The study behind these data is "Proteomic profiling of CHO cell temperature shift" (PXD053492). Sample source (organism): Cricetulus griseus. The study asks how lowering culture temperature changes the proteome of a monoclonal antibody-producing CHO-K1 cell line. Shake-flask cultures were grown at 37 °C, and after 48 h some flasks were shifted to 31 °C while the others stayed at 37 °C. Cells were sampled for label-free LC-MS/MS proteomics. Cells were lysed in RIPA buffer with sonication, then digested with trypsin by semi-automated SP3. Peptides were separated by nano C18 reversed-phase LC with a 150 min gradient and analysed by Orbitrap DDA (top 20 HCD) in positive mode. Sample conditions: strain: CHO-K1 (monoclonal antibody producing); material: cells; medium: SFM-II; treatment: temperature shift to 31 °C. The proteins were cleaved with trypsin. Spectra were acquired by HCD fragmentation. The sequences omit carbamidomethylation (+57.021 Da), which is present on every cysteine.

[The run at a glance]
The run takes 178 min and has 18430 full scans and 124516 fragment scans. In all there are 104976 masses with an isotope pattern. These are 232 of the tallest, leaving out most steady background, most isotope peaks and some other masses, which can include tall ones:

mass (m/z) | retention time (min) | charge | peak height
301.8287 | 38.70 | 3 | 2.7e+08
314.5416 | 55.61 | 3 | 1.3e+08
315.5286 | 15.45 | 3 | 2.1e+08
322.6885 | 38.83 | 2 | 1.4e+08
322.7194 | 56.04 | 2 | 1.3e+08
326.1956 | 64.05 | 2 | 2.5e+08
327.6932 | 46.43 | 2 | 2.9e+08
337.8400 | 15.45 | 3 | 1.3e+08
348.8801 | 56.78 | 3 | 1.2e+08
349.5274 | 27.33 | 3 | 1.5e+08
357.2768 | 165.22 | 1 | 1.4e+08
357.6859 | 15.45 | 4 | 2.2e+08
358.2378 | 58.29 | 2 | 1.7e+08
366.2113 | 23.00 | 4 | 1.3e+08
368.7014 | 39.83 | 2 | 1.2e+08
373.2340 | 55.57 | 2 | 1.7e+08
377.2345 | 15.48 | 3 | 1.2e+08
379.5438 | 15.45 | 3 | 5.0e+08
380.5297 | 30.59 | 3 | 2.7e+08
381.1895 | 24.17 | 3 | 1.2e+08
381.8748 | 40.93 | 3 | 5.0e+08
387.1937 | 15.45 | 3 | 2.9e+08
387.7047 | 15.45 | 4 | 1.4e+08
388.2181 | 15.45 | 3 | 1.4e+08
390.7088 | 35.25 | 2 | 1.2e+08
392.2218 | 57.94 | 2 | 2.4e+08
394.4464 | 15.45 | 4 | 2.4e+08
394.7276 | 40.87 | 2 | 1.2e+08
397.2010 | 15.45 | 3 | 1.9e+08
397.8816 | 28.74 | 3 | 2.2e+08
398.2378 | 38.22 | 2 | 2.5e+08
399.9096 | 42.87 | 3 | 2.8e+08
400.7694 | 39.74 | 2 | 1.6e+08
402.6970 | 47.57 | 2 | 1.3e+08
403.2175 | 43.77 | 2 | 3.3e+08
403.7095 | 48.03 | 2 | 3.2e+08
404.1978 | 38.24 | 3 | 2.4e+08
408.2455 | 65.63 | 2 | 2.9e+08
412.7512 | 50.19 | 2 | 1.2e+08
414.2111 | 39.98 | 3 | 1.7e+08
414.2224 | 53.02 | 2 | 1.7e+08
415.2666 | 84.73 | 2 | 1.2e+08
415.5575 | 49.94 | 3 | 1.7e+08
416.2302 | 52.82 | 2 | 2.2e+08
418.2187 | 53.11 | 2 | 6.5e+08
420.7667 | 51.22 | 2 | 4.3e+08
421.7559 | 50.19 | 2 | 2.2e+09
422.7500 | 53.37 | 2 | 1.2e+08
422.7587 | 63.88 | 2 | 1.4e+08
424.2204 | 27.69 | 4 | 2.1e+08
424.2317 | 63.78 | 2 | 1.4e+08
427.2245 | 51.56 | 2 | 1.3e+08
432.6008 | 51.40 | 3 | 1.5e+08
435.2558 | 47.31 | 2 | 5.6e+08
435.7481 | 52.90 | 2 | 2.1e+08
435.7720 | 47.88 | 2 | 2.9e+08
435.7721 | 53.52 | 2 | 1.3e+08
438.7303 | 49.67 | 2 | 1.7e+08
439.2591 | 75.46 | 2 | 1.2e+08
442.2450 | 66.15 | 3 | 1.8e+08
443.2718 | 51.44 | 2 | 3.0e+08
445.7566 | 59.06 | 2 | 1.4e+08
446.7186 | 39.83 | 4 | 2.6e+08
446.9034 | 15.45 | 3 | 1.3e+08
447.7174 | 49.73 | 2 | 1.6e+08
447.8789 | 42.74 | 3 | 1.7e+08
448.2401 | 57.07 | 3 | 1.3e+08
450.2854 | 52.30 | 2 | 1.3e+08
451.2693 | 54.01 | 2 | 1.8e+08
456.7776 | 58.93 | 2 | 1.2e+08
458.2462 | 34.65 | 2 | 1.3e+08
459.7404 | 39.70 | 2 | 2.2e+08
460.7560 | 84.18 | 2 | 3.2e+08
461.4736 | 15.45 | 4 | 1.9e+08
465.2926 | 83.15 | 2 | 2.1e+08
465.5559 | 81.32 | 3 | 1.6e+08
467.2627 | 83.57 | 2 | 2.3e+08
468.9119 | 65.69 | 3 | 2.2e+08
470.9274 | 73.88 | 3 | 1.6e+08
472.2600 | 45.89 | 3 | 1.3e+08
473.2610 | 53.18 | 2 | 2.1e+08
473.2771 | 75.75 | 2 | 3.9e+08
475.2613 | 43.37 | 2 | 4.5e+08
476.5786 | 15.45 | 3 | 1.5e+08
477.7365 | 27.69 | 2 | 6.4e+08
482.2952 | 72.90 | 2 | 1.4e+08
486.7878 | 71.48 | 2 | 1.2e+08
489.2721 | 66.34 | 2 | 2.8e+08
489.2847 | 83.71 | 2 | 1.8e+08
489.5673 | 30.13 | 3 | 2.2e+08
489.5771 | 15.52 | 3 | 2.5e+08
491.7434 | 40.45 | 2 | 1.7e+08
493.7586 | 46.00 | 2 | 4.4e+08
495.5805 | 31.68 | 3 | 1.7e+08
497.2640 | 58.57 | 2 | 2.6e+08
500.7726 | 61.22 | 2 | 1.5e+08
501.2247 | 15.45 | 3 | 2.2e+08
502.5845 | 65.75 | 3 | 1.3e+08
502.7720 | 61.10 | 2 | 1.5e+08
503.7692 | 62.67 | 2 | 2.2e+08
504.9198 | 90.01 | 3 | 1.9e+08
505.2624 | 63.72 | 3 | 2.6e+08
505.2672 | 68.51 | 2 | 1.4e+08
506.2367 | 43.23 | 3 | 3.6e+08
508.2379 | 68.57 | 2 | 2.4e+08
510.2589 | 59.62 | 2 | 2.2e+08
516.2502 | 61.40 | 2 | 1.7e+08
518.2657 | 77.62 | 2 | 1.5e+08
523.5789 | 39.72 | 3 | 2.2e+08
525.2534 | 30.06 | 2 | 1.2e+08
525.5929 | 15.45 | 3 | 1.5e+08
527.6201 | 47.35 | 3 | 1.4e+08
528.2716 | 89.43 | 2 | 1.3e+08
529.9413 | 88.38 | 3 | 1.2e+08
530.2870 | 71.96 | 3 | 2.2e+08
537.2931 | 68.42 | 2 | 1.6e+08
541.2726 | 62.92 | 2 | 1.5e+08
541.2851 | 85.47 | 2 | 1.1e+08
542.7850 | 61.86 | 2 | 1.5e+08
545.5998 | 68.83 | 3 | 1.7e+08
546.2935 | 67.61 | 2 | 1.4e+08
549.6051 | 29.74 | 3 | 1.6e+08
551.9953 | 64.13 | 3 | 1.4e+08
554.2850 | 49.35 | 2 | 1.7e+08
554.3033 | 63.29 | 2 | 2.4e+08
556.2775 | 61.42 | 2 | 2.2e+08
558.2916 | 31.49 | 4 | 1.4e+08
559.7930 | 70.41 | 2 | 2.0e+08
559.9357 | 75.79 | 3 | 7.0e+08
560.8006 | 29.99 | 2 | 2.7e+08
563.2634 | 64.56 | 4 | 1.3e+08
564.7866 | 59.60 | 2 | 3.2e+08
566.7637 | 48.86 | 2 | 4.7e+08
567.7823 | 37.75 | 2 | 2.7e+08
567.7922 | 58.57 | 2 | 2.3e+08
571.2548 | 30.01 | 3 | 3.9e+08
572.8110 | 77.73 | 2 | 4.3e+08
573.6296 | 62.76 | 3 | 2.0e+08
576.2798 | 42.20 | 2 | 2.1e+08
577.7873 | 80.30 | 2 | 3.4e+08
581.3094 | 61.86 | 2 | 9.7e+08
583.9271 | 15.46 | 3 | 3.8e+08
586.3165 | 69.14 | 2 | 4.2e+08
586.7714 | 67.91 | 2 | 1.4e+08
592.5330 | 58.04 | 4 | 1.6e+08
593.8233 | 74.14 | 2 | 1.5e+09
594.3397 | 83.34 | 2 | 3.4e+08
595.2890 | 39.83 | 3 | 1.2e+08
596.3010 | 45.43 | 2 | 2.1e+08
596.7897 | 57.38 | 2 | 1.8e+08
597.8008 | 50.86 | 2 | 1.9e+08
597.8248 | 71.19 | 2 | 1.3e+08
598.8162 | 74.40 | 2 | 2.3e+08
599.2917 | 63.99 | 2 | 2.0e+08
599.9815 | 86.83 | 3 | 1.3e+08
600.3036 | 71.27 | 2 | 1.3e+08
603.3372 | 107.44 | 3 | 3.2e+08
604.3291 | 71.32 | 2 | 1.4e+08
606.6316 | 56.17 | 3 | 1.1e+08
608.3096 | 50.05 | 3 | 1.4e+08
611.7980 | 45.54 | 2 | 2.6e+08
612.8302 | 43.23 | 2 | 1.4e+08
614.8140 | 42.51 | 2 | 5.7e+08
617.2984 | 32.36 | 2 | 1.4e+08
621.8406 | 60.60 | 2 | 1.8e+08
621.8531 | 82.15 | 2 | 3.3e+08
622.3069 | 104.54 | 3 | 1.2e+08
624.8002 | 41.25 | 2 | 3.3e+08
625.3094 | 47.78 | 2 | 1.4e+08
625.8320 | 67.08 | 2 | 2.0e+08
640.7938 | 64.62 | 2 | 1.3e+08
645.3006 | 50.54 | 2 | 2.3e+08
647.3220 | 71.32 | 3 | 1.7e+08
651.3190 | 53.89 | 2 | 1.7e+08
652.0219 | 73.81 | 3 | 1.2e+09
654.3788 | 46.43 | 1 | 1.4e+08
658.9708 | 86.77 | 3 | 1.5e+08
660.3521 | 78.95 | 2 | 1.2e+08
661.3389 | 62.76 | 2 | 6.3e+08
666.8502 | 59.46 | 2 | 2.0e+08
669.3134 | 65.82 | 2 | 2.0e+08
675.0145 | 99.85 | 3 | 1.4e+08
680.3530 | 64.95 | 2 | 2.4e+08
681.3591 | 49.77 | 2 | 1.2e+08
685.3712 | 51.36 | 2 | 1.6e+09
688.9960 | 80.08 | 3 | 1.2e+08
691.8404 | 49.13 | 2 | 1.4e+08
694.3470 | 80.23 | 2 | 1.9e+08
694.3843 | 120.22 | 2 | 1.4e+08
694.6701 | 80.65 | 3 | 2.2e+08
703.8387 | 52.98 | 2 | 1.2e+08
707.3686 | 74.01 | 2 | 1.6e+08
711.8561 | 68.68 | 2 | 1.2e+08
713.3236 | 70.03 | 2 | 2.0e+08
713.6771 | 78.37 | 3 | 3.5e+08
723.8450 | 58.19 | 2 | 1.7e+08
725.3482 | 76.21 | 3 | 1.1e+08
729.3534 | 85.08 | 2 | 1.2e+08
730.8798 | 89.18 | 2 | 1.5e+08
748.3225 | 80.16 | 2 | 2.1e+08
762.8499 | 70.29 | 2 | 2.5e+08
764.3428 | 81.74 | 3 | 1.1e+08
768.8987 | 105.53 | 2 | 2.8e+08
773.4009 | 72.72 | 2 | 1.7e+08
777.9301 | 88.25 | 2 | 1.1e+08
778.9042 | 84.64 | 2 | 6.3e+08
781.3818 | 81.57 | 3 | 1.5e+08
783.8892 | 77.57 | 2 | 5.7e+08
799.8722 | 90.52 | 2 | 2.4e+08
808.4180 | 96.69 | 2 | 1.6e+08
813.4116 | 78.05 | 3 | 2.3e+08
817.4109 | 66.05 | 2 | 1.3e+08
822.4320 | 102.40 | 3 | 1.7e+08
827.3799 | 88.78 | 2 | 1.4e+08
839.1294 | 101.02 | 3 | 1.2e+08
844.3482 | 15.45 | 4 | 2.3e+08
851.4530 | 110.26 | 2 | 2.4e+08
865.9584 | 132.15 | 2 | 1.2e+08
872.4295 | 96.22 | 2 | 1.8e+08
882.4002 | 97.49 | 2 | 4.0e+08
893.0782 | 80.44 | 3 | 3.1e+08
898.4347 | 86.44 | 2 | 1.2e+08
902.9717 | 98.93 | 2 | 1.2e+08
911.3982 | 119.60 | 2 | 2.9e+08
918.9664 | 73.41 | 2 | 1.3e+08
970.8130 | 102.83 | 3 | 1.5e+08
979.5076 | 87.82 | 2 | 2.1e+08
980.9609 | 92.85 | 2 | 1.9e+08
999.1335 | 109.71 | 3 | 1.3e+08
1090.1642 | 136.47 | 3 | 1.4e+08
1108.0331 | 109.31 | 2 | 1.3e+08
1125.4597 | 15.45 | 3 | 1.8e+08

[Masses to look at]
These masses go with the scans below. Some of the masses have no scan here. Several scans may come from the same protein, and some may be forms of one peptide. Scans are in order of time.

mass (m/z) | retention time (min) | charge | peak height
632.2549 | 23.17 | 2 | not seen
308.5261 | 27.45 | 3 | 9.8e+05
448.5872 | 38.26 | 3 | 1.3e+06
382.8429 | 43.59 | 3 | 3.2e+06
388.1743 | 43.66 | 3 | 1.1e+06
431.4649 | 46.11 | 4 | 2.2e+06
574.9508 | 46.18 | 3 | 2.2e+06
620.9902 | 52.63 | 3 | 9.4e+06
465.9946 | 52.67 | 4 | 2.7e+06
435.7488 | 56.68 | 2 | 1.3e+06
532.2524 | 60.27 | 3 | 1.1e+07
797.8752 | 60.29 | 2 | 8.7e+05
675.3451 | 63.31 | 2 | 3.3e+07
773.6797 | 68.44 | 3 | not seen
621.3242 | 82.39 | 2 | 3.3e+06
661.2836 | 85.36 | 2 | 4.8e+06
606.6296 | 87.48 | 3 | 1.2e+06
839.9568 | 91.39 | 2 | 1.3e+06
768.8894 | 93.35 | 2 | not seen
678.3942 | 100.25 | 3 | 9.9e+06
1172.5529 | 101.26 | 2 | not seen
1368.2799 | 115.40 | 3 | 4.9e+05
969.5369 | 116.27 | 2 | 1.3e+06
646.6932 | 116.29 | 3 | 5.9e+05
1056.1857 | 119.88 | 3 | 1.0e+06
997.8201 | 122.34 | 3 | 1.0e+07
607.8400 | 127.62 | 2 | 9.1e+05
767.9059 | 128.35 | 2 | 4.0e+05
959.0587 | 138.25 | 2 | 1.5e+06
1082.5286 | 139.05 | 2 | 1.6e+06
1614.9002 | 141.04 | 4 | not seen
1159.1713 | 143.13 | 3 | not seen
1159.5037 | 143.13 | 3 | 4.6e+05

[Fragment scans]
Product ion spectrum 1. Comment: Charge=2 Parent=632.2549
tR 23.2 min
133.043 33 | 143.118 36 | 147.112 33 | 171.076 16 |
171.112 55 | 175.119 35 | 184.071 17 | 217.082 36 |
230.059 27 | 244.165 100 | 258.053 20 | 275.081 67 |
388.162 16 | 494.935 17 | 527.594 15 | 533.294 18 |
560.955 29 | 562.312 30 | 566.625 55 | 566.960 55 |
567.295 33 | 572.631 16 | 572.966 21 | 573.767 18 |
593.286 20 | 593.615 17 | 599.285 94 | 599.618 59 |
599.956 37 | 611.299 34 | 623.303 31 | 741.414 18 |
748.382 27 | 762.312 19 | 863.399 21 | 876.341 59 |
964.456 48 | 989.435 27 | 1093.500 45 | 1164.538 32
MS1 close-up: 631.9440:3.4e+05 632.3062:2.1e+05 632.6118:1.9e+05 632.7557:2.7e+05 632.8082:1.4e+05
What it could be:
#1 CNINCDQDPK (secure, 99%)
Identified fragments: 244.165 -> y2 | 275.081 -> b2 | 876.341 -> y7 | 147.112 -> y1 | 133.043 -> a1 | 989.435 -> y8 | 258.053 -> b2-NH3 | 762.312 -> y6 | 388.162 -> b3

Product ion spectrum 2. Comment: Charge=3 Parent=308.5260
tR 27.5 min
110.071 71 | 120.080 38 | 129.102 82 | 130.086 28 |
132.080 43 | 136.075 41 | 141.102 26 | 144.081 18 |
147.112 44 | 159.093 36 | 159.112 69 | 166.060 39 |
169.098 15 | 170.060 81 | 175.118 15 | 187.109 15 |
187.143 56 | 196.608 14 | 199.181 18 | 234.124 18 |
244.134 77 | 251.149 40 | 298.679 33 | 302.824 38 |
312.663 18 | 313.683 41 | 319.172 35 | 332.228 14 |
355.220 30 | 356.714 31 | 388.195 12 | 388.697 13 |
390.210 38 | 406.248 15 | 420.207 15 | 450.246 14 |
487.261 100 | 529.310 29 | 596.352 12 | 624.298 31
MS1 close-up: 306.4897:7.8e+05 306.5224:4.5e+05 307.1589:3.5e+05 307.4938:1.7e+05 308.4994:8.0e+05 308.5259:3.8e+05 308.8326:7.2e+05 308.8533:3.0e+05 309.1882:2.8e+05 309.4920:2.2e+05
What it could be:
#1 TIIHQAIK (favoured, 65%)
Identified fragments: 129.102 -> y1-H2O | 110.071 -> immonium H | 187.143 -> a2 | 147.112 -> y1 | 298.679 -> y5 2+ | 355.220 -> y6 2+ | 130.086 -> y1-NH3 | 596.352 -> y5

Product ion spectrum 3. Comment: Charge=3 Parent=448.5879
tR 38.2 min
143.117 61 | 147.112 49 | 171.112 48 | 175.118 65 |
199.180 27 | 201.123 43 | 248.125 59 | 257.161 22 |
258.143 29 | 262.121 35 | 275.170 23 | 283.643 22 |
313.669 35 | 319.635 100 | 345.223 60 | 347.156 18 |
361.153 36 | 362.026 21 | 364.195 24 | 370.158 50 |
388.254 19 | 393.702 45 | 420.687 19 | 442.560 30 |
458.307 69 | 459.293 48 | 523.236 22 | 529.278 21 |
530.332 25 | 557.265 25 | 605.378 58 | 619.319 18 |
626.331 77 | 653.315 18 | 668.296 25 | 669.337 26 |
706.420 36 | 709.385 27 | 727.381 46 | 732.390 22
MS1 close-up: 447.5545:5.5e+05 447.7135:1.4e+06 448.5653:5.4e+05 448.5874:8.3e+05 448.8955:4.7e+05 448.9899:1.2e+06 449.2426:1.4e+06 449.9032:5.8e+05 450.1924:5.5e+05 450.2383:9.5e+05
What it could be:
#1 LKELQDSAAIQK (secure, 99%)
Identified fragments: 147.112 -> y1 | 459.293 -> y4 | 258.143 -> y2-NH3 | 709.385 -> b6-H2O | 530.332 -> y5 | 275.170 -> y2 | 257.161 -> y2-H2O | 732.390 -> y7 | 388.254 -> y3
Probable second peptide in the scan: NRDHDTFLAVR (3+), giving 175.118 -> y1 | 345.223 -> y3 | 458.307 -> y4 | 523.236 -> b4 | 605.378 -> y5 | 706.420 -> y6

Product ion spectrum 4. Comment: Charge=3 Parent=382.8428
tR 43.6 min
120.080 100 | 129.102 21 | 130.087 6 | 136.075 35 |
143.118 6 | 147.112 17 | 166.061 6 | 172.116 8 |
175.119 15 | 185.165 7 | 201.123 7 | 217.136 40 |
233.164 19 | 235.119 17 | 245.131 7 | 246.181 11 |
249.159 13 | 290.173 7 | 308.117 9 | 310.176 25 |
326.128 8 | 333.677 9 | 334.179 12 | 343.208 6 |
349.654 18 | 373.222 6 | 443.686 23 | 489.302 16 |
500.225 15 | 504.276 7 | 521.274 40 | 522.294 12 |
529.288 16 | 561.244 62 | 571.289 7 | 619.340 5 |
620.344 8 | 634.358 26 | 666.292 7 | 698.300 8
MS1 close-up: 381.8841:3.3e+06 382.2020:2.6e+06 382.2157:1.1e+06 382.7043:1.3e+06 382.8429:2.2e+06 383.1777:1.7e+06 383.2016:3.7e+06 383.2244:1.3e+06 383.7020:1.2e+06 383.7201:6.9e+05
What it could be:
#1 FLGMHPCER (secure, 99%)
Identified fragments: 120.080 -> immonium F | 561.244 -> y4 | 443.686 -> y7 2+ | 233.164 -> a2 | 349.654 -> y5 2+ | 175.119 -> y1 | 500.225 -> y8 2+ | 326.128 -> int GMH | 698.300 -> y5

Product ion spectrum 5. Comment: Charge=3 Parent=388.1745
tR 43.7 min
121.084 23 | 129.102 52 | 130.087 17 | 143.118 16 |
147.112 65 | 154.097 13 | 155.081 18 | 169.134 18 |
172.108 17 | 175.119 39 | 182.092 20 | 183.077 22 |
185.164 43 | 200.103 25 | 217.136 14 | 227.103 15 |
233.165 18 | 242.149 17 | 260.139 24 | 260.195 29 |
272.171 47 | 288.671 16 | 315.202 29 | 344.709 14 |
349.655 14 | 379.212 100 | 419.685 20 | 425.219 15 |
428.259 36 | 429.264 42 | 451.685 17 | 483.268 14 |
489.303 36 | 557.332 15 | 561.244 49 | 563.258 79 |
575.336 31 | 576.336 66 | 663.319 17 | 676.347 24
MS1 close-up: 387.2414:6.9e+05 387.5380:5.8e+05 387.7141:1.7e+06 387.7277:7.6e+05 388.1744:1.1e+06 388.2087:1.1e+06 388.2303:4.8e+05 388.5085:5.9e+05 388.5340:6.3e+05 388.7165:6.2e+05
Compared with scan 4, this peptide measures about 16.00 Da heavier. The peaks in common include that scan's y1, y4 and y5 2+. Moved by the same mass, divided by the ion's charge: scan 4's y7 2+ to 451.685.
What it could be:
#1 FLGM(ox)HPCER (probable, 90%)
Identified fragments: 561.244 -> y4 | 175.119 -> y1 | 419.685 -> y7-CH4SO 2+ | 233.165 -> a2 | 451.685 -> y7 2+ | 349.655 -> y5 2+

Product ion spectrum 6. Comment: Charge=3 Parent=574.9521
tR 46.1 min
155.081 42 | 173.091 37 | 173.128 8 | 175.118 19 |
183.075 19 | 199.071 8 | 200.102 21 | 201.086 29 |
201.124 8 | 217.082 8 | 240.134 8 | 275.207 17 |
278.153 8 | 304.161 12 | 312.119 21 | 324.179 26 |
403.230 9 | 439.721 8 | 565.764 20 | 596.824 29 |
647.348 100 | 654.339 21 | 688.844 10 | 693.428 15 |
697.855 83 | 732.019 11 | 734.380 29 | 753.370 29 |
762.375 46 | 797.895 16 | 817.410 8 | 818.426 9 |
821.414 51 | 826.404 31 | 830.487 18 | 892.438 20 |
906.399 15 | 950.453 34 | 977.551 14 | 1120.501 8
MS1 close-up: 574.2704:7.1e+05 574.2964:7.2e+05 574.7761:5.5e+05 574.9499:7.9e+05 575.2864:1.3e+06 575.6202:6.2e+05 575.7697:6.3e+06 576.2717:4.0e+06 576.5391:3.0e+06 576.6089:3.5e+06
What it could be:
#1 AGAESDSQFHFTGIKK (secure, 99%)
Identified fragments: 697.855 -> y12 2+ | 762.375 -> y13 2+ | 826.404 -> y15 2+ | 753.370 -> y13-H2O 2+ | 596.824 -> y10 2+ | 200.102 -> b3 | 654.339 -> y11 2+ | 830.487 -> y7 | 275.207 -> y2 | 797.895 -> y14 2+ | 693.428 -> y6 | 977.551 -> y8 | 688.844 -> y12-H2O 2+

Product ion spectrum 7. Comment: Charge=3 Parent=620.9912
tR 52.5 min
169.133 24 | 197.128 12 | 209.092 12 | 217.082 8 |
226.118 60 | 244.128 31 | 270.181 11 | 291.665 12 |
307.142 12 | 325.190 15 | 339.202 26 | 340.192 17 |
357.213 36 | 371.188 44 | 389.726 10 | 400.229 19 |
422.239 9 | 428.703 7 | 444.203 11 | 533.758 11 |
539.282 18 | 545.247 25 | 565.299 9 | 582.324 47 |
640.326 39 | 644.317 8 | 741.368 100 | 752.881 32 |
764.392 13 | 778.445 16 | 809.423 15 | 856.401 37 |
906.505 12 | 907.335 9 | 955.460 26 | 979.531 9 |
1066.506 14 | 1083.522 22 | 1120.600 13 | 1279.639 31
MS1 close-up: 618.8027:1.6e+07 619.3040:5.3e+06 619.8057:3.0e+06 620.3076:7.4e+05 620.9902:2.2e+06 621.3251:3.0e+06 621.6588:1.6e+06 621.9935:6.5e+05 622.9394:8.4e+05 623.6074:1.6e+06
What it could be:
#1 DKLPQPVQVDPVTHCK (secure, 99%)
Identified fragments: 741.368 -> y6 | 226.118 -> b2-H2O | 582.324 -> b5 | 371.188 -> y6 2+ | 640.326 -> y11 2+ | 856.401 -> y7 | 357.213 -> b3 | 752.881 -> y13 2+ | 1279.639 -> y11 | 244.128 -> b2 | 955.460 -> y8 | 339.202 -> b3-H2O | 545.247 -> y4 | 169.133 -> int PV-CO | 1083.522 -> y9 | 539.282 -> int PVQVD | 340.192 -> b6 2+ | 778.445 -> b7 | 809.423 -> y14 2+ | 1066.506 -> y9-NH3 | 1120.600 -> b10 | 906.505 -> b8 | 291.665 -> b5 2+ | 197.128 -> int PV | 307.142 -> y2 | 533.758 -> y9-NH3 2+ | 444.203 -> y3 | 389.726 -> b7 2+ | 422.239 -> int PQPV | 565.299 -> b5-NH3 | 644.317 -> y5 | 428.703 -> y7 2+

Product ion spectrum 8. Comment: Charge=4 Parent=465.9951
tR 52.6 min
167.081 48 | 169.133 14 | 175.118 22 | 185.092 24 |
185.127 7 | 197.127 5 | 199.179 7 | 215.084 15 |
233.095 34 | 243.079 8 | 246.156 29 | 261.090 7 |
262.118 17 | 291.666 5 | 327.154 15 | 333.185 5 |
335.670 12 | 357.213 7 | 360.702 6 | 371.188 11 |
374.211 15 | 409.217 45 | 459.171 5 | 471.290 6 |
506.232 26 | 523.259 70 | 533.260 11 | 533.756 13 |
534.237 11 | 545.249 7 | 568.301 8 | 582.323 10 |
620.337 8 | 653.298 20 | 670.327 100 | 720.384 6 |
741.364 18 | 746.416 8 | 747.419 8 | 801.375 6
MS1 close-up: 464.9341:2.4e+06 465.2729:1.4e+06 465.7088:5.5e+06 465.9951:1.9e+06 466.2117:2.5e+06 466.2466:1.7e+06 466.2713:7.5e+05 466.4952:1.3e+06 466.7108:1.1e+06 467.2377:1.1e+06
Same neutral mass as scan 7, at another charge and at about the same time. Recurring here: that scan's b3, b5, b5 2+, y4, y6 and y6 2+.
What it could be:
#1 DKLPQPVQVDPVTHCK (probable, 90%)
Identified fragments: 741.364 -> y6 | 533.756 -> y9-NH3 2+ | 533.260 -> y9-H2O 2+ | 371.188 -> y6 2+ | 582.323 -> b5 | 357.213 -> b3 | 545.249 -> y4 | 291.666 -> b5 2+

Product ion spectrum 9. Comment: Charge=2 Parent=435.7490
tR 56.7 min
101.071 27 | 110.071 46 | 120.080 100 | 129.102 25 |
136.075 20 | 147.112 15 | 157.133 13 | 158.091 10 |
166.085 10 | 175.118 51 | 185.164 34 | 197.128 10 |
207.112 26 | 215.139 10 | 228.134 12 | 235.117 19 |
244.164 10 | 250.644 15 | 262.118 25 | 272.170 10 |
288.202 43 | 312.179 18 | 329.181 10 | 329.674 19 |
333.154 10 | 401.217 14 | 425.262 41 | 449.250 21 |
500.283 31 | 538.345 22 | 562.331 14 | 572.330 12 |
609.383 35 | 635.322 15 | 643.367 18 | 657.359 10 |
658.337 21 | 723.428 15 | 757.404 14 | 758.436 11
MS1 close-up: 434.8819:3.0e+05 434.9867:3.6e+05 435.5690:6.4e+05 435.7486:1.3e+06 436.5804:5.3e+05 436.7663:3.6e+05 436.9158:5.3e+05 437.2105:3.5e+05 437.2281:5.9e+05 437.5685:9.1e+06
What it could be:
#1 VQAFHLR (secure, 98%)
Identified fragments: 120.080 -> immonium F | 175.118 -> y1 | 110.071 -> immonium H | 288.202 -> y2 | 425.262 -> y3 | 101.071 -> immonium Q | 643.367 -> y5 | 572.330 -> y4 | 228.134 -> b2 | 158.091 -> y1-NH3

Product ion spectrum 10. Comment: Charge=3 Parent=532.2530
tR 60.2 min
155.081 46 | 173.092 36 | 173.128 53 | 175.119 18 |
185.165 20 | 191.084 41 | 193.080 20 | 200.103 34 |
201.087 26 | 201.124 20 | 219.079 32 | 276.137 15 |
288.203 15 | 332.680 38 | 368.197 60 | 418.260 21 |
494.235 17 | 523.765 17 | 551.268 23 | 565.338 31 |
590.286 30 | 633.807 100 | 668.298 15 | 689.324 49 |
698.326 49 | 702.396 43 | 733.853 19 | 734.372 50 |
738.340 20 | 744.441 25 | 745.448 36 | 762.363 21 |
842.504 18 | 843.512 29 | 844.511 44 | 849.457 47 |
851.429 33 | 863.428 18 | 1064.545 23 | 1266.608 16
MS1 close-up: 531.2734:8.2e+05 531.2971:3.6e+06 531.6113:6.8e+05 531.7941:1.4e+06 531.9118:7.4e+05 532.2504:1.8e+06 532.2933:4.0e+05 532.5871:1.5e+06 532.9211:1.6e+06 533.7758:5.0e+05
Compared with scan 6, this peptide measures about 128.10 Da lighter. Shared peaks include that scan's b3. Moved by the same mass, divided by the ion's charge: scan 6's y6 to 565.338 (y5 here), y7 to 702.396 (y6 here), y8 to 849.457 (y7 here), y11 2+ to 590.286 (y10 2+ here), y12 2+ to 633.807 (y11 2+ here).
What it could be:
#1 AGAESDSQFHFTGIK (secure, 99%)
Identified fragments: 633.807 -> y11 2+ | 689.324 -> y12-H2O 2+ | 698.326 -> y12 2+ | 849.457 -> y7 | 702.396 -> y6 | 173.092 -> int AE-CO | 200.103 -> b3 | 565.338 -> y5 | 590.286 -> y10 2+ | 201.087 -> int AE | 1064.545 -> y9 | 762.363 -> y14 2+ | 418.260 -> y4 | 201.124 -> y4-NH3 2+ | 733.853 -> y13 2+ | 523.765 -> y9-H2O 2+ | 1266.608 -> y11

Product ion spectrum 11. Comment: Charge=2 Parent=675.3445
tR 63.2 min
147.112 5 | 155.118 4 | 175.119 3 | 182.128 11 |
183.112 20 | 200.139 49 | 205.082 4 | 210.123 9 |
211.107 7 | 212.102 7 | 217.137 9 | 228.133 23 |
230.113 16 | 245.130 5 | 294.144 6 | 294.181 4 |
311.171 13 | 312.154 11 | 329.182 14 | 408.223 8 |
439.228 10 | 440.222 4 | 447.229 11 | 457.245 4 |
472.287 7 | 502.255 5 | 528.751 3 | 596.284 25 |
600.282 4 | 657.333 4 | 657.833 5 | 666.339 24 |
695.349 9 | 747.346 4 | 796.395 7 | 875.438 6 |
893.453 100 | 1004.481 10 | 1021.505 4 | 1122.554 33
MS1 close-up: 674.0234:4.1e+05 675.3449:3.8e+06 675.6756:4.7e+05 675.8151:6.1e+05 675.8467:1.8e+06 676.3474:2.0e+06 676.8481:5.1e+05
What it could be:
#1 QVTQPTVGMNFK (secure, 99%)
Identified fragments: 893.453 -> y8 | 200.139 -> a2 | 1122.554 -> y10 | 596.284 -> y5 | 666.339 -> p-H2O 2+ | 228.133 -> b2 | 230.113 -> int TQ | 329.182 -> b3 | 311.171 -> b3-H2O | 447.229 -> y8 2+ | 312.154 -> b3-NH3 | 439.228 -> b4-H2O | 1004.481 -> y9-NH3 | 695.349 -> y6 | 210.123 -> b2-H2O | 408.223 -> y3 | 211.107 -> b2-NH3 | 212.102 -> int TQ-H2O | 796.395 -> y7 | 875.438 -> y8-H2O | 502.255 -> y9-H2O 2+ | 147.112 -> y1 | 457.245 -> b4 | 600.282 -> int PTVGMN | 294.181 -> y2 | 1021.505 -> y9

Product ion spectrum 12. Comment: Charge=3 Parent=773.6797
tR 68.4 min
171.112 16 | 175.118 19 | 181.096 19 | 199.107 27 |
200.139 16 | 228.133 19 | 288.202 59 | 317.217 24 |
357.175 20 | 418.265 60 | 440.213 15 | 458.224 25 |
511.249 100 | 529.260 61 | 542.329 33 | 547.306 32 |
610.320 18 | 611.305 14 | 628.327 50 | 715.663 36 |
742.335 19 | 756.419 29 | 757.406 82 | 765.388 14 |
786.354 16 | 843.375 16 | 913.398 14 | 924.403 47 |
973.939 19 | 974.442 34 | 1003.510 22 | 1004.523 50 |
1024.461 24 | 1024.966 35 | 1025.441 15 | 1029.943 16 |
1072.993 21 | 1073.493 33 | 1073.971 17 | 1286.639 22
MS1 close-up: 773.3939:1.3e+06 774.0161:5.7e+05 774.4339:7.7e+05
What it could be:
#1 SSPTVYNSPTDKEDYMTDLR (probable, 90%)
Identified fragments: 288.202 -> y2 | 924.403 -> y15 2+ | 715.663 -> y18 3+ | 1024.966 -> y17 2+ 13C | 974.442 -> y16 2+ 13C | 1073.493 -> y18 2+ 13C | 1024.461 -> y17 2+ | 1072.993 -> y18 2+ | 973.939 -> y16 2+ | 742.335 -> y12 2+ | 175.118 -> y1 | 913.398 -> y7

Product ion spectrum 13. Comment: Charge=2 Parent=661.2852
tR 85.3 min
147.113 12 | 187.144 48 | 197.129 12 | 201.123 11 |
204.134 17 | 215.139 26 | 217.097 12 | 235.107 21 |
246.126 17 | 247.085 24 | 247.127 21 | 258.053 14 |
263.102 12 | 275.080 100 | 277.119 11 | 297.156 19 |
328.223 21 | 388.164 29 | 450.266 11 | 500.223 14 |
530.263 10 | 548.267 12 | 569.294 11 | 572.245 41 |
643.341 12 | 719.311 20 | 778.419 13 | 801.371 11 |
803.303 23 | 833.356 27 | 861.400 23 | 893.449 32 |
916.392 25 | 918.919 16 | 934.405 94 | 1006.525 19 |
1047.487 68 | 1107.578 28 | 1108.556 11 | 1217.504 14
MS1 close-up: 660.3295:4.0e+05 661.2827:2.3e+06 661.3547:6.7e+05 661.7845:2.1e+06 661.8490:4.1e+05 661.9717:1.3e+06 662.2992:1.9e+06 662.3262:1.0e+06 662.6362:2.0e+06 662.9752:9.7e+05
What it could be:
#1 NCLTNFHGMDL (secure, 99%)
Identified fragments: 275.080 -> b2 | 934.405 -> y8 | 1047.487 -> y9 | 187.144 -> int LT-CO | 572.245 -> y5 | 388.164 -> b3 | 833.356 -> y7 | 215.139 -> int LT | 916.392 -> y8-H2O | 247.085 -> a2 | 247.127 -> y2 | 719.311 -> y6 | 258.053 -> b2-NH3 | 500.223 -> int TNFH | 197.129 -> int LT-H2O

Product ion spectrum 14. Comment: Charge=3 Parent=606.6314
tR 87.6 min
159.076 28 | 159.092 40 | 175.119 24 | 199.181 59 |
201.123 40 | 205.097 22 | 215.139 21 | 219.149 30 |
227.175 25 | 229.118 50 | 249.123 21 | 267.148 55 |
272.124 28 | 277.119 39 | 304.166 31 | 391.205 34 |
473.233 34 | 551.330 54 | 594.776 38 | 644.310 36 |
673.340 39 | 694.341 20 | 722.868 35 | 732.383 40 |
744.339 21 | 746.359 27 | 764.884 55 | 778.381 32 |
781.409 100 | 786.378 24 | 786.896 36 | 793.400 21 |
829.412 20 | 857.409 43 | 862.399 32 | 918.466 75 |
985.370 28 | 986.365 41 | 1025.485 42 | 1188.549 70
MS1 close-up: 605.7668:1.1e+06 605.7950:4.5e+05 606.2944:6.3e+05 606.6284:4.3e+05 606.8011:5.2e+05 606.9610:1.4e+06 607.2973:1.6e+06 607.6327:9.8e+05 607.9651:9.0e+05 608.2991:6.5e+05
What it could be:
#1 SKDAAFQNVLTHVCLD (probable, 90%)
Identified fragments: 229.118 -> y2-H2O | 857.409 -> y7 | 673.340 -> y11 2+ | 473.233 -> b5 | 862.399 -> b8 | 786.378 -> b14 2+ | 744.339 -> y6

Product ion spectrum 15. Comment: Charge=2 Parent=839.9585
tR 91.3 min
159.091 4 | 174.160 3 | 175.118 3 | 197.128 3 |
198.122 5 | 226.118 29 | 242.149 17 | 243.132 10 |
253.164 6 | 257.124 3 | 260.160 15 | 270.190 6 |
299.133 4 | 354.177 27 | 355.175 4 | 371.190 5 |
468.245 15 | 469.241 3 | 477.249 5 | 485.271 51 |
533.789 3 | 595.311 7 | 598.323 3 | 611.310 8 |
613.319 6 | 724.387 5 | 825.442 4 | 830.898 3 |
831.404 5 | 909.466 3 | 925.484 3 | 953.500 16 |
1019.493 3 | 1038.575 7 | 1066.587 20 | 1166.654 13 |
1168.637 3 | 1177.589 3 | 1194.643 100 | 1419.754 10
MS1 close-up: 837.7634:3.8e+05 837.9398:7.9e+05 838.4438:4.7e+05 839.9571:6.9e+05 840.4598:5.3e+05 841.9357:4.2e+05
What it could be:
#1 LRPEDITQIQPQQL (secure, 99%)
Identified fragments: 1194.643 -> b10 | 485.271 -> y4 | 226.118 -> int QP | 354.177 -> int QPQ | 1066.587 -> b9 | 242.149 -> y2-H2O | 953.500 -> b8 | 260.160 -> y2 | 468.245 -> y4-NH3 | 1166.654 -> a10 | 1419.754 -> b12 | 243.132 -> y2-NH3 | 611.310 -> b5 | 613.319 -> y5 | 270.190 -> b2 | 253.164 -> b2-NH3 | 371.190 -> y3-NH3 | 477.249 -> b8 2+ | 724.387 -> b6 | 198.122 -> int QP-CO | 825.442 -> b7 | 257.124 -> int QQ | 533.789 -> b9 2+

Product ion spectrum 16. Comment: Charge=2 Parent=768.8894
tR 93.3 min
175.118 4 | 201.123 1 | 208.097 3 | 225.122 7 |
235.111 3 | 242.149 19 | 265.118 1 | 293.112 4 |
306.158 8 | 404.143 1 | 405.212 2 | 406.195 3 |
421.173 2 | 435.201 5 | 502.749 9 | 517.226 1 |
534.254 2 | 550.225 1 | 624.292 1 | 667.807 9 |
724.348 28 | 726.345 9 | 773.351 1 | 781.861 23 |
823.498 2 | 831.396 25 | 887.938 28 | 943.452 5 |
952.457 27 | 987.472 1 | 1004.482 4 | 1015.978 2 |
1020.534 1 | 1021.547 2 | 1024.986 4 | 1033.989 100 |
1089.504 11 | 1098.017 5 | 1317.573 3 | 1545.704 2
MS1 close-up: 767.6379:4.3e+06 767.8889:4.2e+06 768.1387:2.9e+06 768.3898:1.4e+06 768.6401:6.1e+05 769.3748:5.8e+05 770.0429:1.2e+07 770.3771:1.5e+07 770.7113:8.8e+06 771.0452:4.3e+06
What it could be: no confident match

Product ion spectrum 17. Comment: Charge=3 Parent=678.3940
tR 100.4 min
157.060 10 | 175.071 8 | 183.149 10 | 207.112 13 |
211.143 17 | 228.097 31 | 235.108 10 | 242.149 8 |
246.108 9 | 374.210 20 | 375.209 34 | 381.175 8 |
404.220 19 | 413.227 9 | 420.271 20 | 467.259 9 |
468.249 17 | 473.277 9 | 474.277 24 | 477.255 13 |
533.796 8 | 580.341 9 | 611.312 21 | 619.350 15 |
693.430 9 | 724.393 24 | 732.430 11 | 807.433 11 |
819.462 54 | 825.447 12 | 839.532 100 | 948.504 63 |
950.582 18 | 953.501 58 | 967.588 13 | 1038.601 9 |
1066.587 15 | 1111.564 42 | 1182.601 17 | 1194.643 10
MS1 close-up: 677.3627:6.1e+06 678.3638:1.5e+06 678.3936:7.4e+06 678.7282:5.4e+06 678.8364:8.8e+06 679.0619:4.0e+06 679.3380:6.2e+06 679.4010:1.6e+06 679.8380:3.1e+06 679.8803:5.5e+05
Relative to scan 15, the neutral mass is about 354.26 Da heavier. The peaks in common include that scan's b5, b6, b7, b8, b8 2+, b9, b9 2+ and b10. Shifted by that mass: scan 15's y4 to 839.532 (y7 here), y5 to 967.588 (y8 here).
What it could be:
#1 LRPEDITQIQPQQLLLK (probable, 90%)
Identified fragments: 839.532 -> y7 | 953.501 -> b8 | 724.393 -> b6 | 611.312 -> b5 | 420.271 -> y7 2+ | 404.220 -> b7-H2O 2+ | 468.249 -> b8-H2O 2+ | 1066.587 -> b9 | 967.588 -> y8 | 477.255 -> b8 2+ | 825.447 -> b7 | 807.433 -> b7-H2O | 1194.643 -> b10 | 693.430 -> int PQQLLL | 580.341 -> int PQQLL | 467.259 -> int QIQP | 413.227 -> b7 2+ | 533.796 -> b9 2+ | 242.149 -> int QI
Probable second peptide in the scan: SSAYESLMEIVK (2+), giving 175.071 -> b2 | 246.108 -> b3 | 619.350 -> y5 | 732.430 -> y6 | 819.462 -> y7 | 948.504 -> y8 | 1111.564 -> y9 | 1182.601 -> y10

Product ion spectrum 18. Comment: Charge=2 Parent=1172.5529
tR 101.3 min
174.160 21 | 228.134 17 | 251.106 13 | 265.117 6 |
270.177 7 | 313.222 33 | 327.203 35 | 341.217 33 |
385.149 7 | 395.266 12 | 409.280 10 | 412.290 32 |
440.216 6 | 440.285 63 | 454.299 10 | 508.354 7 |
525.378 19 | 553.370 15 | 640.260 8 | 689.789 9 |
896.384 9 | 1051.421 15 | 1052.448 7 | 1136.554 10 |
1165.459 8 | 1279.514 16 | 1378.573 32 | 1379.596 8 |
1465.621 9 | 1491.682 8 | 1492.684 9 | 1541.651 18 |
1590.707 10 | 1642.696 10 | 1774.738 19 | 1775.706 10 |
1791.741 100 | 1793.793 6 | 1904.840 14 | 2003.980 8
What it could be:
#1 LGGIVLPNDGQCHLENNVYTM (probable, 90%)
Identified fragments: 1791.741 -> y15 | 440.285 -> b5 | 327.203 -> int GGIV | 313.222 -> a4 | 341.217 -> b4 | 412.290 -> a5 | 525.378 -> a6 | 228.134 -> b3 | 553.370 -> b6 | 1904.840 -> y16 | 251.106 -> y2 | 1465.621 -> y12 | 896.384 -> y15 2+ | 265.117 -> int YT | 440.216 -> int LPND

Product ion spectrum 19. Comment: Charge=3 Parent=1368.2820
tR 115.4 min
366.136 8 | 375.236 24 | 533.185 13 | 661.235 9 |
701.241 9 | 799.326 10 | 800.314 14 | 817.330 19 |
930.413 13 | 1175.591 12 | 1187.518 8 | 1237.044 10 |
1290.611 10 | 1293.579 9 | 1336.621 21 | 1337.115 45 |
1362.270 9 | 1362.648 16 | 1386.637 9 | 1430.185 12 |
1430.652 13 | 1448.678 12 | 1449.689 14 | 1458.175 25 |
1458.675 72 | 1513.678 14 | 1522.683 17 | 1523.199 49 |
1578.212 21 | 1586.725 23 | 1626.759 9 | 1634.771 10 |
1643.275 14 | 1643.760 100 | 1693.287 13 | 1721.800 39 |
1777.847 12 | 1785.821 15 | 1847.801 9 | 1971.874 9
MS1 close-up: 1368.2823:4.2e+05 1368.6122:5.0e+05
What it could be: unknown

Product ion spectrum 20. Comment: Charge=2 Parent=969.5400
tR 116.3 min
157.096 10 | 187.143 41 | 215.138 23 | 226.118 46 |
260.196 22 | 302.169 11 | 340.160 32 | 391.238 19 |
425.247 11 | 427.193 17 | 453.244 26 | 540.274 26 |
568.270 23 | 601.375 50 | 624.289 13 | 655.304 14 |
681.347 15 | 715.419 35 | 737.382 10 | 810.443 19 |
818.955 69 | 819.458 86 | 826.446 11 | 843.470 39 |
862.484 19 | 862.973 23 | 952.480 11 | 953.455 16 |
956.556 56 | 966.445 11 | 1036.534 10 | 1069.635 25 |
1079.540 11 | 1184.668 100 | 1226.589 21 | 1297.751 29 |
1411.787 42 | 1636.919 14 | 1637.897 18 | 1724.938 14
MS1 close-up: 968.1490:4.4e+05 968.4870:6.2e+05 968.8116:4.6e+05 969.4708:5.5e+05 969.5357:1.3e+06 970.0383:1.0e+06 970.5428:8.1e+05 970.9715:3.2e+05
What it could be:
#1 TISPQNIDILQNPLMIK (secure, 99%)
Identified fragments: 1184.668 -> y10 | 819.458 -> y14 2+ 13C | 818.955 -> y14 2+ | 956.556 -> y8 | 601.375 -> y5 | 226.118 -> int PQ | 1411.787 -> y12 | 187.143 -> a2 | 843.470 -> y7 | 715.419 -> y6 | 340.160 -> int PQN | 1297.751 -> y11 | 453.244 -> int PQNI | 1069.635 -> y9 | 215.138 -> b2 | 568.270 -> int PQNID | 260.196 -> y2 | 862.484 -> y15 2+ | 391.238 -> y3 | 810.443 -> y14-NH3 2+ | 427.193 -> int SPQN | 1636.919 -> y14 | 624.289 -> b6-NH3 | 302.169 -> b3 | 826.446 -> y7-NH3 | 737.382 -> b7-NH3

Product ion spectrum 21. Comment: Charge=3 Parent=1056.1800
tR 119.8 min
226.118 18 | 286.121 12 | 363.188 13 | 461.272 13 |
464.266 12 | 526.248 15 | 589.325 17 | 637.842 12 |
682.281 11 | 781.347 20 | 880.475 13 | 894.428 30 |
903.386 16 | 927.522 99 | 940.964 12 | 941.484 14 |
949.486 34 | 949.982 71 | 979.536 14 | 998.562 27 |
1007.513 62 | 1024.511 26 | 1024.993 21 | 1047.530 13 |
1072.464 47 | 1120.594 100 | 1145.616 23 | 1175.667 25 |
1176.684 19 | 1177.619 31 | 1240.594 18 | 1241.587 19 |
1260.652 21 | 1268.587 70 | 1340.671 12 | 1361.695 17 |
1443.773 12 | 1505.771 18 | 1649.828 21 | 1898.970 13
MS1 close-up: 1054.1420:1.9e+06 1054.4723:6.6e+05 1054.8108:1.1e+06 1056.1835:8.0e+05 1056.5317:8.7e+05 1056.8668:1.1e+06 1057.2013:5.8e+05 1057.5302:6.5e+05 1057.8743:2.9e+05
What it could be:
#1 DRAEWADIDPVPQN(deam)DGPNPVVQIIYSEK (outside chance, 35%)
#2 DRAEWADIDPVPQNDGPNPVVQIIYSEK at M+1 (outside chance, 30%)
#3 DRAEWADIDPVPQ(deam)NDGPNPVVQIIYSEK (outside chance, 15%)
Identified fragments (first sequence): 949.982 -> y17 2+ | 1268.587 -> b11 | 1072.464 -> b9 | 1175.667 -> y10 | 1241.587 -> a11 13C | 1240.594 -> a11 | 526.248 -> y4 | 979.536 -> y8 | 363.188 -> y3 | 1898.970 -> y17 | 880.475 -> y7 | 940.964 -> y17-H2O 2+ | 1443.773 -> y13

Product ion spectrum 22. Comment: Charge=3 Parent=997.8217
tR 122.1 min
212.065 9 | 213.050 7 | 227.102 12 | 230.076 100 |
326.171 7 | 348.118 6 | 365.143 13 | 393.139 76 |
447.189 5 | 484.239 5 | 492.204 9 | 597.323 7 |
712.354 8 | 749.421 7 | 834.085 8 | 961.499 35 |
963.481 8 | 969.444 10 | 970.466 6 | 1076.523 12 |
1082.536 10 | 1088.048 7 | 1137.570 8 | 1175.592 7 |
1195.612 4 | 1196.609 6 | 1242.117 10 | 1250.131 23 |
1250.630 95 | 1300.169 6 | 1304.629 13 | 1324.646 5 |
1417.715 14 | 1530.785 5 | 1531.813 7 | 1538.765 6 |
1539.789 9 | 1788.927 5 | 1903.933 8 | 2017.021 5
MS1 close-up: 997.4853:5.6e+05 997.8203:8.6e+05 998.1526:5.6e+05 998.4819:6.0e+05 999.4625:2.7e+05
What it could be:
#1 DNYVPEVSALDQ(deam)EIIEVDPDTKEMLK (uncertain, 50%)
#2 DNYVPEVSALDQEIIEVDPDTKEMLK at M+1 (outside chance, 35%)
The extra dalton could be deamidation or an isotope peak.
Identified fragments (first sequence): 230.076 -> b2 | 1250.630 -> y22 2+ | 393.139 -> b3 | 961.499 -> y8 | 1417.715 -> y12 | 365.143 -> a3 | 1304.629 -> y11 | 1076.523 -> y9 | 227.102 -> int PE | 1242.117 -> y22-NH3 2+ | 492.204 -> b4 | 212.065 -> b2-H2O | 1137.570 -> y20 2+ | 1903.933 -> y16 | 213.050 -> b2-NH3 | 1088.048 -> y19 2+ | 1175.592 -> y10 | 749.421 -> y6 | 597.323 -> int PEVSAL | 326.171 -> int VPE | 1300.169 -> y23 2+ | 1788.927 -> y15 | 484.239 -> int PEVSA | 1530.785 -> y13 | 2017.021 -> y17

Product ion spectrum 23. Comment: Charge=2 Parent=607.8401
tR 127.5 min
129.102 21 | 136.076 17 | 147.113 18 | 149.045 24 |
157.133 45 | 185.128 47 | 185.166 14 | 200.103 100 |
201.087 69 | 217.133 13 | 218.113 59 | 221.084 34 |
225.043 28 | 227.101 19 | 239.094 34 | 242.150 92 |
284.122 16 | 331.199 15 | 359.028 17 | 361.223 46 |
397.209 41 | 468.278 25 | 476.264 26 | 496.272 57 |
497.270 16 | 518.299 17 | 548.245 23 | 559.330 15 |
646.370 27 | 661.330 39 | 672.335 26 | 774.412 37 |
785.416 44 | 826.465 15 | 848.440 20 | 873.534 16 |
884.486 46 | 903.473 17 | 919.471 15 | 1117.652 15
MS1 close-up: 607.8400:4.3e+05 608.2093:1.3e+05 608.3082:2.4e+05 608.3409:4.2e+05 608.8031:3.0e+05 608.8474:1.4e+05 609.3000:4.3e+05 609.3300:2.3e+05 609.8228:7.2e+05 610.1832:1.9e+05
What it could be:
#1 ALGFPEGLVIQA (secure, 99%)
Identified fragments: 200.103 -> y2-H2O | 242.150 -> b3 | 201.087 -> y2-NH3 | 218.113 -> y2 | 496.272 -> int PEGLV | 185.128 -> b2 | 884.486 -> b9 | 157.133 -> a2 | 785.416 -> b8 | 397.209 -> int PEGL | 672.335 -> b7 | 284.122 -> int PEG | 826.465 -> y8 | 331.199 -> y3

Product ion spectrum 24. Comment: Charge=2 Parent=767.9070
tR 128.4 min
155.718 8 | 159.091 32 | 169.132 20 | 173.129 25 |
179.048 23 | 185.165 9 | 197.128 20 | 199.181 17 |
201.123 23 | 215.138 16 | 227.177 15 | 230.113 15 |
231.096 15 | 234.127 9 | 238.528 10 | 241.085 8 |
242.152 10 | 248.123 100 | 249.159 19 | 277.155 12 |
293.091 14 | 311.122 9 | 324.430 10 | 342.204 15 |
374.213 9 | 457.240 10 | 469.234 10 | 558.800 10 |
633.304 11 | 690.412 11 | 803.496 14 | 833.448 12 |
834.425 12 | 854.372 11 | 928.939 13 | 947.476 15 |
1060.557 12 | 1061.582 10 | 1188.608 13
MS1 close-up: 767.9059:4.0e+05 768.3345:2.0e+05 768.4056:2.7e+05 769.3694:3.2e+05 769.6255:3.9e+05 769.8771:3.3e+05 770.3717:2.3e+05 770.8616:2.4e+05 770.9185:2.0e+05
What it could be:
#1 LLDFGSLSNLQVTQ (secure, 99%)
Identified fragments: 248.123 -> y2 | 199.181 -> a2 | 947.476 -> b9 | 231.096 -> y2-NH3 | 227.177 -> b2 | 342.204 -> b3 | 230.113 -> y2-H2O | 1188.608 -> b11 | 1060.557 -> b10 | 833.448 -> b8 | 457.240 -> y4-H2O

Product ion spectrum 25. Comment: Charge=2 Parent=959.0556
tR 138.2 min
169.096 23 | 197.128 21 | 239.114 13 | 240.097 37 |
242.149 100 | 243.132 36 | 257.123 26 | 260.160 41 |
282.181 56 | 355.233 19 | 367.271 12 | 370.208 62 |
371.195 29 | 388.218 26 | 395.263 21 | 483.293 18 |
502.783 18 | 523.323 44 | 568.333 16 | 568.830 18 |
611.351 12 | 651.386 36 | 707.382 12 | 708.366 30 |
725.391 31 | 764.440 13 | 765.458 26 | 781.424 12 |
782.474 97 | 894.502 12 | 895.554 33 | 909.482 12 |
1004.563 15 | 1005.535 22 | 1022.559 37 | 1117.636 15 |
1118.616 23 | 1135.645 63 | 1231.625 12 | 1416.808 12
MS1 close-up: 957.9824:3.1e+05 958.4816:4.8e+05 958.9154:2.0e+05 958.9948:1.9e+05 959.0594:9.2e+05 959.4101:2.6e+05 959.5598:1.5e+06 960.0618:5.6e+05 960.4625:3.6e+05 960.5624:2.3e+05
What it could be:
#1 QIIQQNPSLLPALLQQI (secure, 99%)
Identified fragments: 242.149 -> b2 | 782.474 -> y7 | 1135.645 -> b10 | 370.208 -> y3-H2O | 282.181 -> int LPA | 523.323 -> int PALLQ | 260.160 -> y2 | 1022.559 -> b9 | 243.132 -> y2-NH3 | 895.554 -> y8 | 725.391 -> b6 | 708.366 -> b6-NH3 | 371.195 -> y3-NH3 | 257.123 -> int QQ | 388.218 -> y3 | 169.096 -> int PA | 1118.616 -> b10-NH3 | 1005.535 -> b9-NH3 | 395.263 -> int LLPA | 355.233 -> b3 | 483.293 -> b4 | 1117.636 -> b10-H2O | 909.482 -> b8 | 1416.808 -> b13 | 611.351 -> b5 | 707.382 -> b6-H2O

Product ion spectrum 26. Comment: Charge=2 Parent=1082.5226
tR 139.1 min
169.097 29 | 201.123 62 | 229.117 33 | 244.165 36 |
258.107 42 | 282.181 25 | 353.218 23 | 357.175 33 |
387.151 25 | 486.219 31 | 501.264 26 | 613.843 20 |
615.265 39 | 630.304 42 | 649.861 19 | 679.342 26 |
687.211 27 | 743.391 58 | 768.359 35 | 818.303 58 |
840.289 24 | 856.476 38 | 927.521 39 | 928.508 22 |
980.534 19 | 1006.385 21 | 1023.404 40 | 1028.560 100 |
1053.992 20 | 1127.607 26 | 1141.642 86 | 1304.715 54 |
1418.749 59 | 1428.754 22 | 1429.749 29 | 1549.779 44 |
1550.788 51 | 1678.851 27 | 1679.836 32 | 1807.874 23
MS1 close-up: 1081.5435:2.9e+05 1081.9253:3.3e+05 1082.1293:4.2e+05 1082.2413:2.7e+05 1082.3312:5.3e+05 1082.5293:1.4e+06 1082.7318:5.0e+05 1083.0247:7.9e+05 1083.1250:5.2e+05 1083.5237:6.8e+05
What it could be:
#1 DLQEEMNYITAIIEEQPK (secure, 99%)
Identified fragments: 1028.560 -> y9 | 1141.642 -> y10 | 201.123 -> a2 | 1418.749 -> y12 | 743.391 -> y6 | 1304.715 -> y11 | 1550.788 -> y13 13C | 1549.779 -> y13 | 258.107 -> int QE | 630.304 -> y5 | 1023.404 -> b8 | 615.265 -> b5 | 927.521 -> y8 | 856.476 -> y7 | 244.165 -> y2 | 229.117 -> b2 | 357.175 -> b3 | 486.219 -> b4 | 1678.851 -> y14 | 501.264 -> y4 | 387.151 -> int QEE | 1807.874 -> y15 | 1006.385 -> b8-NH3

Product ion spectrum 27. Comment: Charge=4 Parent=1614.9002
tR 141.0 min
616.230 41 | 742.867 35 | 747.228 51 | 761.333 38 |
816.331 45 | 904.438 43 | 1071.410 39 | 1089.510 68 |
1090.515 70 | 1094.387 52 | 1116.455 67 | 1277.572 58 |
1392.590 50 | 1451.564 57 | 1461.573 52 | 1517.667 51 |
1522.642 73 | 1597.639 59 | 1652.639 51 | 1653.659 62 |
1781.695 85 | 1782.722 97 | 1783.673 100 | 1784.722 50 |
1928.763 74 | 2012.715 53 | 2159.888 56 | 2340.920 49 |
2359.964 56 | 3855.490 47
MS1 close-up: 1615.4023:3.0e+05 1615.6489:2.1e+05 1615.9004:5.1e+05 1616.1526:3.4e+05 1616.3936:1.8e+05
What it could be: not identified

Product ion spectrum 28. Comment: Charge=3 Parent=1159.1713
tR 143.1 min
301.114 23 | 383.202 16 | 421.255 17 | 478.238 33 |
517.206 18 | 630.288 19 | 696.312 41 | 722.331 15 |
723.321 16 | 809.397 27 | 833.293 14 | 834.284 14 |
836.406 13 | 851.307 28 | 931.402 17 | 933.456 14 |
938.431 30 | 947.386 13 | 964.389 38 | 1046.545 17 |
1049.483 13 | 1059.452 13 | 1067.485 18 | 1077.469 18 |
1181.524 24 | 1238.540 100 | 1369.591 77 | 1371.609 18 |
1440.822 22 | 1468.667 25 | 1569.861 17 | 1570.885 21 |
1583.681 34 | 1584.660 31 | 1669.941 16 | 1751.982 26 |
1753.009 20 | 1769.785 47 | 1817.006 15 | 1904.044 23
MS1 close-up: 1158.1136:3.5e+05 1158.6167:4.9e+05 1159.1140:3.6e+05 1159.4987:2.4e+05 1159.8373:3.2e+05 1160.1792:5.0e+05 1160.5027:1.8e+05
What it could be:
#1 SEEDDQFIILACDGIWDVMGNEELCDFVR (secure, 99%)
Identified fragments: 1238.540 -> y10 | 1369.591 -> y11 | 1769.785 -> y14 | 696.312 -> y5 | 964.389 -> b8 | 1583.681 -> y13 | 938.431 -> y7 | 851.307 -> b7 | 809.397 -> y6 | 1468.667 -> y12 | 1181.524 -> y9 | 301.114 -> int GNE | 1077.469 -> b9 | 1067.485 -> y8 | 421.255 -> y3 | 834.284 -> b7-NH3 | 833.293 -> b7-H2O | 1049.483 -> y8-H2O | 1059.452 -> b9-H2O

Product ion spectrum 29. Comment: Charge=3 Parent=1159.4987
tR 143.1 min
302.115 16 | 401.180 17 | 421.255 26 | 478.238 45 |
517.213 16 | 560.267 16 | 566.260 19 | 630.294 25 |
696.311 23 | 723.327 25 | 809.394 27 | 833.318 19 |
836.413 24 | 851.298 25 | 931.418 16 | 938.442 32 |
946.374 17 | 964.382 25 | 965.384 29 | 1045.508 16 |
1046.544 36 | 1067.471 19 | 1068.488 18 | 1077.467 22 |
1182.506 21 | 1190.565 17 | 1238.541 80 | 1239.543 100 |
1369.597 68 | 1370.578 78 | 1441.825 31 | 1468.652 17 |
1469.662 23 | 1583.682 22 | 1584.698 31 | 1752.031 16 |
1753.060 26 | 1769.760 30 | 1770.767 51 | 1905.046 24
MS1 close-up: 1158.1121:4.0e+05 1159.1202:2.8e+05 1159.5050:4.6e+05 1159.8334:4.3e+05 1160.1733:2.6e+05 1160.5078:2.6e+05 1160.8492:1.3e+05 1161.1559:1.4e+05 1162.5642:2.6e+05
What it could be:
#1 SEEDDQFIILACDGIWDVMGNEELCDFVR at M+1 (favoured, 65%)
Identified fragments: 1239.543 -> y10 13C | 1238.541 -> y10 | 1369.597 -> y11 | 1770.767 -> y14 13C | 938.442 -> y7 | 1584.698 -> y13 13C | 1769.760 -> y14 | 965.384 -> b8 13C | 809.394 -> y6 | 421.255 -> y3 | 851.298 -> b7 | 964.382 -> b8 | 1469.662 -> y12 13C | 696.311 -> y5 | 1077.467 -> b9 | 1583.682 -> y13 | 1067.471 -> y8 | 1468.652 -> y12 | 1190.565 -> b10 | 401.180 -> int WDV | 946.374 -> b8-H2O

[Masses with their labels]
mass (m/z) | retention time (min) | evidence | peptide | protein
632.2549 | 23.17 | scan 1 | CNINCDQDPK | Naga
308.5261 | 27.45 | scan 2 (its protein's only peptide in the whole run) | TIIHQAIK (uncertain) | 60S ribosomal protein L6 (G3I8T9), if the peptide is right (rests on one peptide)
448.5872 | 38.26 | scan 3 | LKELQDSAAIQK | Abhd6
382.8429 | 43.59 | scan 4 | FLGMHPCER | Copg1
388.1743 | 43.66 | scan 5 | FLGM(ox)HPCER | Copg1
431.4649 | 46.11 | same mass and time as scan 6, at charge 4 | AGAESDSQFHFTGIKK | Atp5mk
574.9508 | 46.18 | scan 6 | AGAESDSQFHFTGIKK | Atp5mk
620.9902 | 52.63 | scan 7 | DKLPQPVQVDPVTHCK | Itgb1
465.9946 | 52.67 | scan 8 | DKLPQPVQVDPVTHCK | Itgb1
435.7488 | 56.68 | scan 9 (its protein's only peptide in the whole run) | VQAFHLR | Cilia- and flagella-associated protein 74 (A0A061IH70) (rests on one peptide)
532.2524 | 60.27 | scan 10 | AGAESDSQFHFTGIK | Atp5mk
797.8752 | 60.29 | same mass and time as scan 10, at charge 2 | AGAESDSQFHFTGIK | Atp5mk
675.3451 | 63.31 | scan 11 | QVTQPTVGMNFK | RPS17
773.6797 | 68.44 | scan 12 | SSPTVYNSPTDKEDYMTDLR | Tmem209
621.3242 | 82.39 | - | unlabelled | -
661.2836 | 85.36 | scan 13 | NCLTNFHGMDL | Rps3a
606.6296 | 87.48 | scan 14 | SKDAAFQNVLTHVCLD | Atad1
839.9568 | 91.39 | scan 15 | LRPEDITQIQPQQL | Itgb1
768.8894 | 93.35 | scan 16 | unlabelled | -
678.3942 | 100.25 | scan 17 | LRPEDITQIQPQQLLLK | Itgb1
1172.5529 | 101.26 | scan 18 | LGGIVLPNDGQCHLENNVYTM | Itgb1
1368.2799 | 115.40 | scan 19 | unlabelled | -
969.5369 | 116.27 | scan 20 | TISPQNIDILQNPLMIK | Naga
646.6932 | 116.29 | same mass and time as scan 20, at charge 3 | TISPQNIDILQNPLMIK | Naga
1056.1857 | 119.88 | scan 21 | DRAEWADIDPVPQN(deam)DGPNPVVQIIYSEK (modification uncertain) | Fnta
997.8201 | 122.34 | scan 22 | DNYVPEVSALDQ(deam)EIIEVDPDTKEMLK (uncertain) | RPS17
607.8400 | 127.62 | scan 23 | ALGFPEGLVIQA | Rad23b
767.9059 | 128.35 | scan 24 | LLDFGSLSNLQVTQ | RPS17
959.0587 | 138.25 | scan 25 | QIIQQNPSLLPALLQQI | Rad23b
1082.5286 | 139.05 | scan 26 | DLQEEMNYITAIIEEQPK | Fnta
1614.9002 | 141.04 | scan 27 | unlabelled | -
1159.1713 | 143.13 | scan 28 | SEEDDQFIILACDGIWDVMGNEELCDFVR | Ppm1a
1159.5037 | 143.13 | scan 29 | SEEDDQFIILACDGIWDVMGNEELCDFVR at M+1 (uncertain) | Ppm1a, if the peptide is right

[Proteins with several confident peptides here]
- Scans 1 and 20: 2 peptides of Alpha-galactosidase (Naga, G3I0F7). These scans cover residues 38-47 and 288-304 of its 415 residues.
- Scans 6 and 10: 2 peptides of ATP synthase membrane subunit DAPIT, mitochondrial (Atp5mk, A0A3L7HY44). These scans cover residues 2-17 of its 58 residues.
- Scans 7, 8, 15, 17 and 18: 4 peptides of Integrin beta (Itgb1, G3HZ55). These scans cover residues 106-122, 290-310 and 677-692 of its 798 residues.
- Scans 11, 22 and 24: 3 peptides of Small ribosomal subunit protein eS17 (RPS17, P63274). These scans cover residues 82-129 of its 135 residues.
- Scans 21 and 26: 2 peptides of Protein farnesyltransferase/geranylgeranyltransferase type-1 subunit alpha (Fnta, A0A8C2MAW8). These scans cover residues 68-95 and 147-164 of its 377 residues.
- Scans 23 and 25: 2 peptides of UV excision repair protein RAD23 (Rad23b, A0A8C2LWD6). These scans cover residues 290-306 and 384-395 of its 418 residues.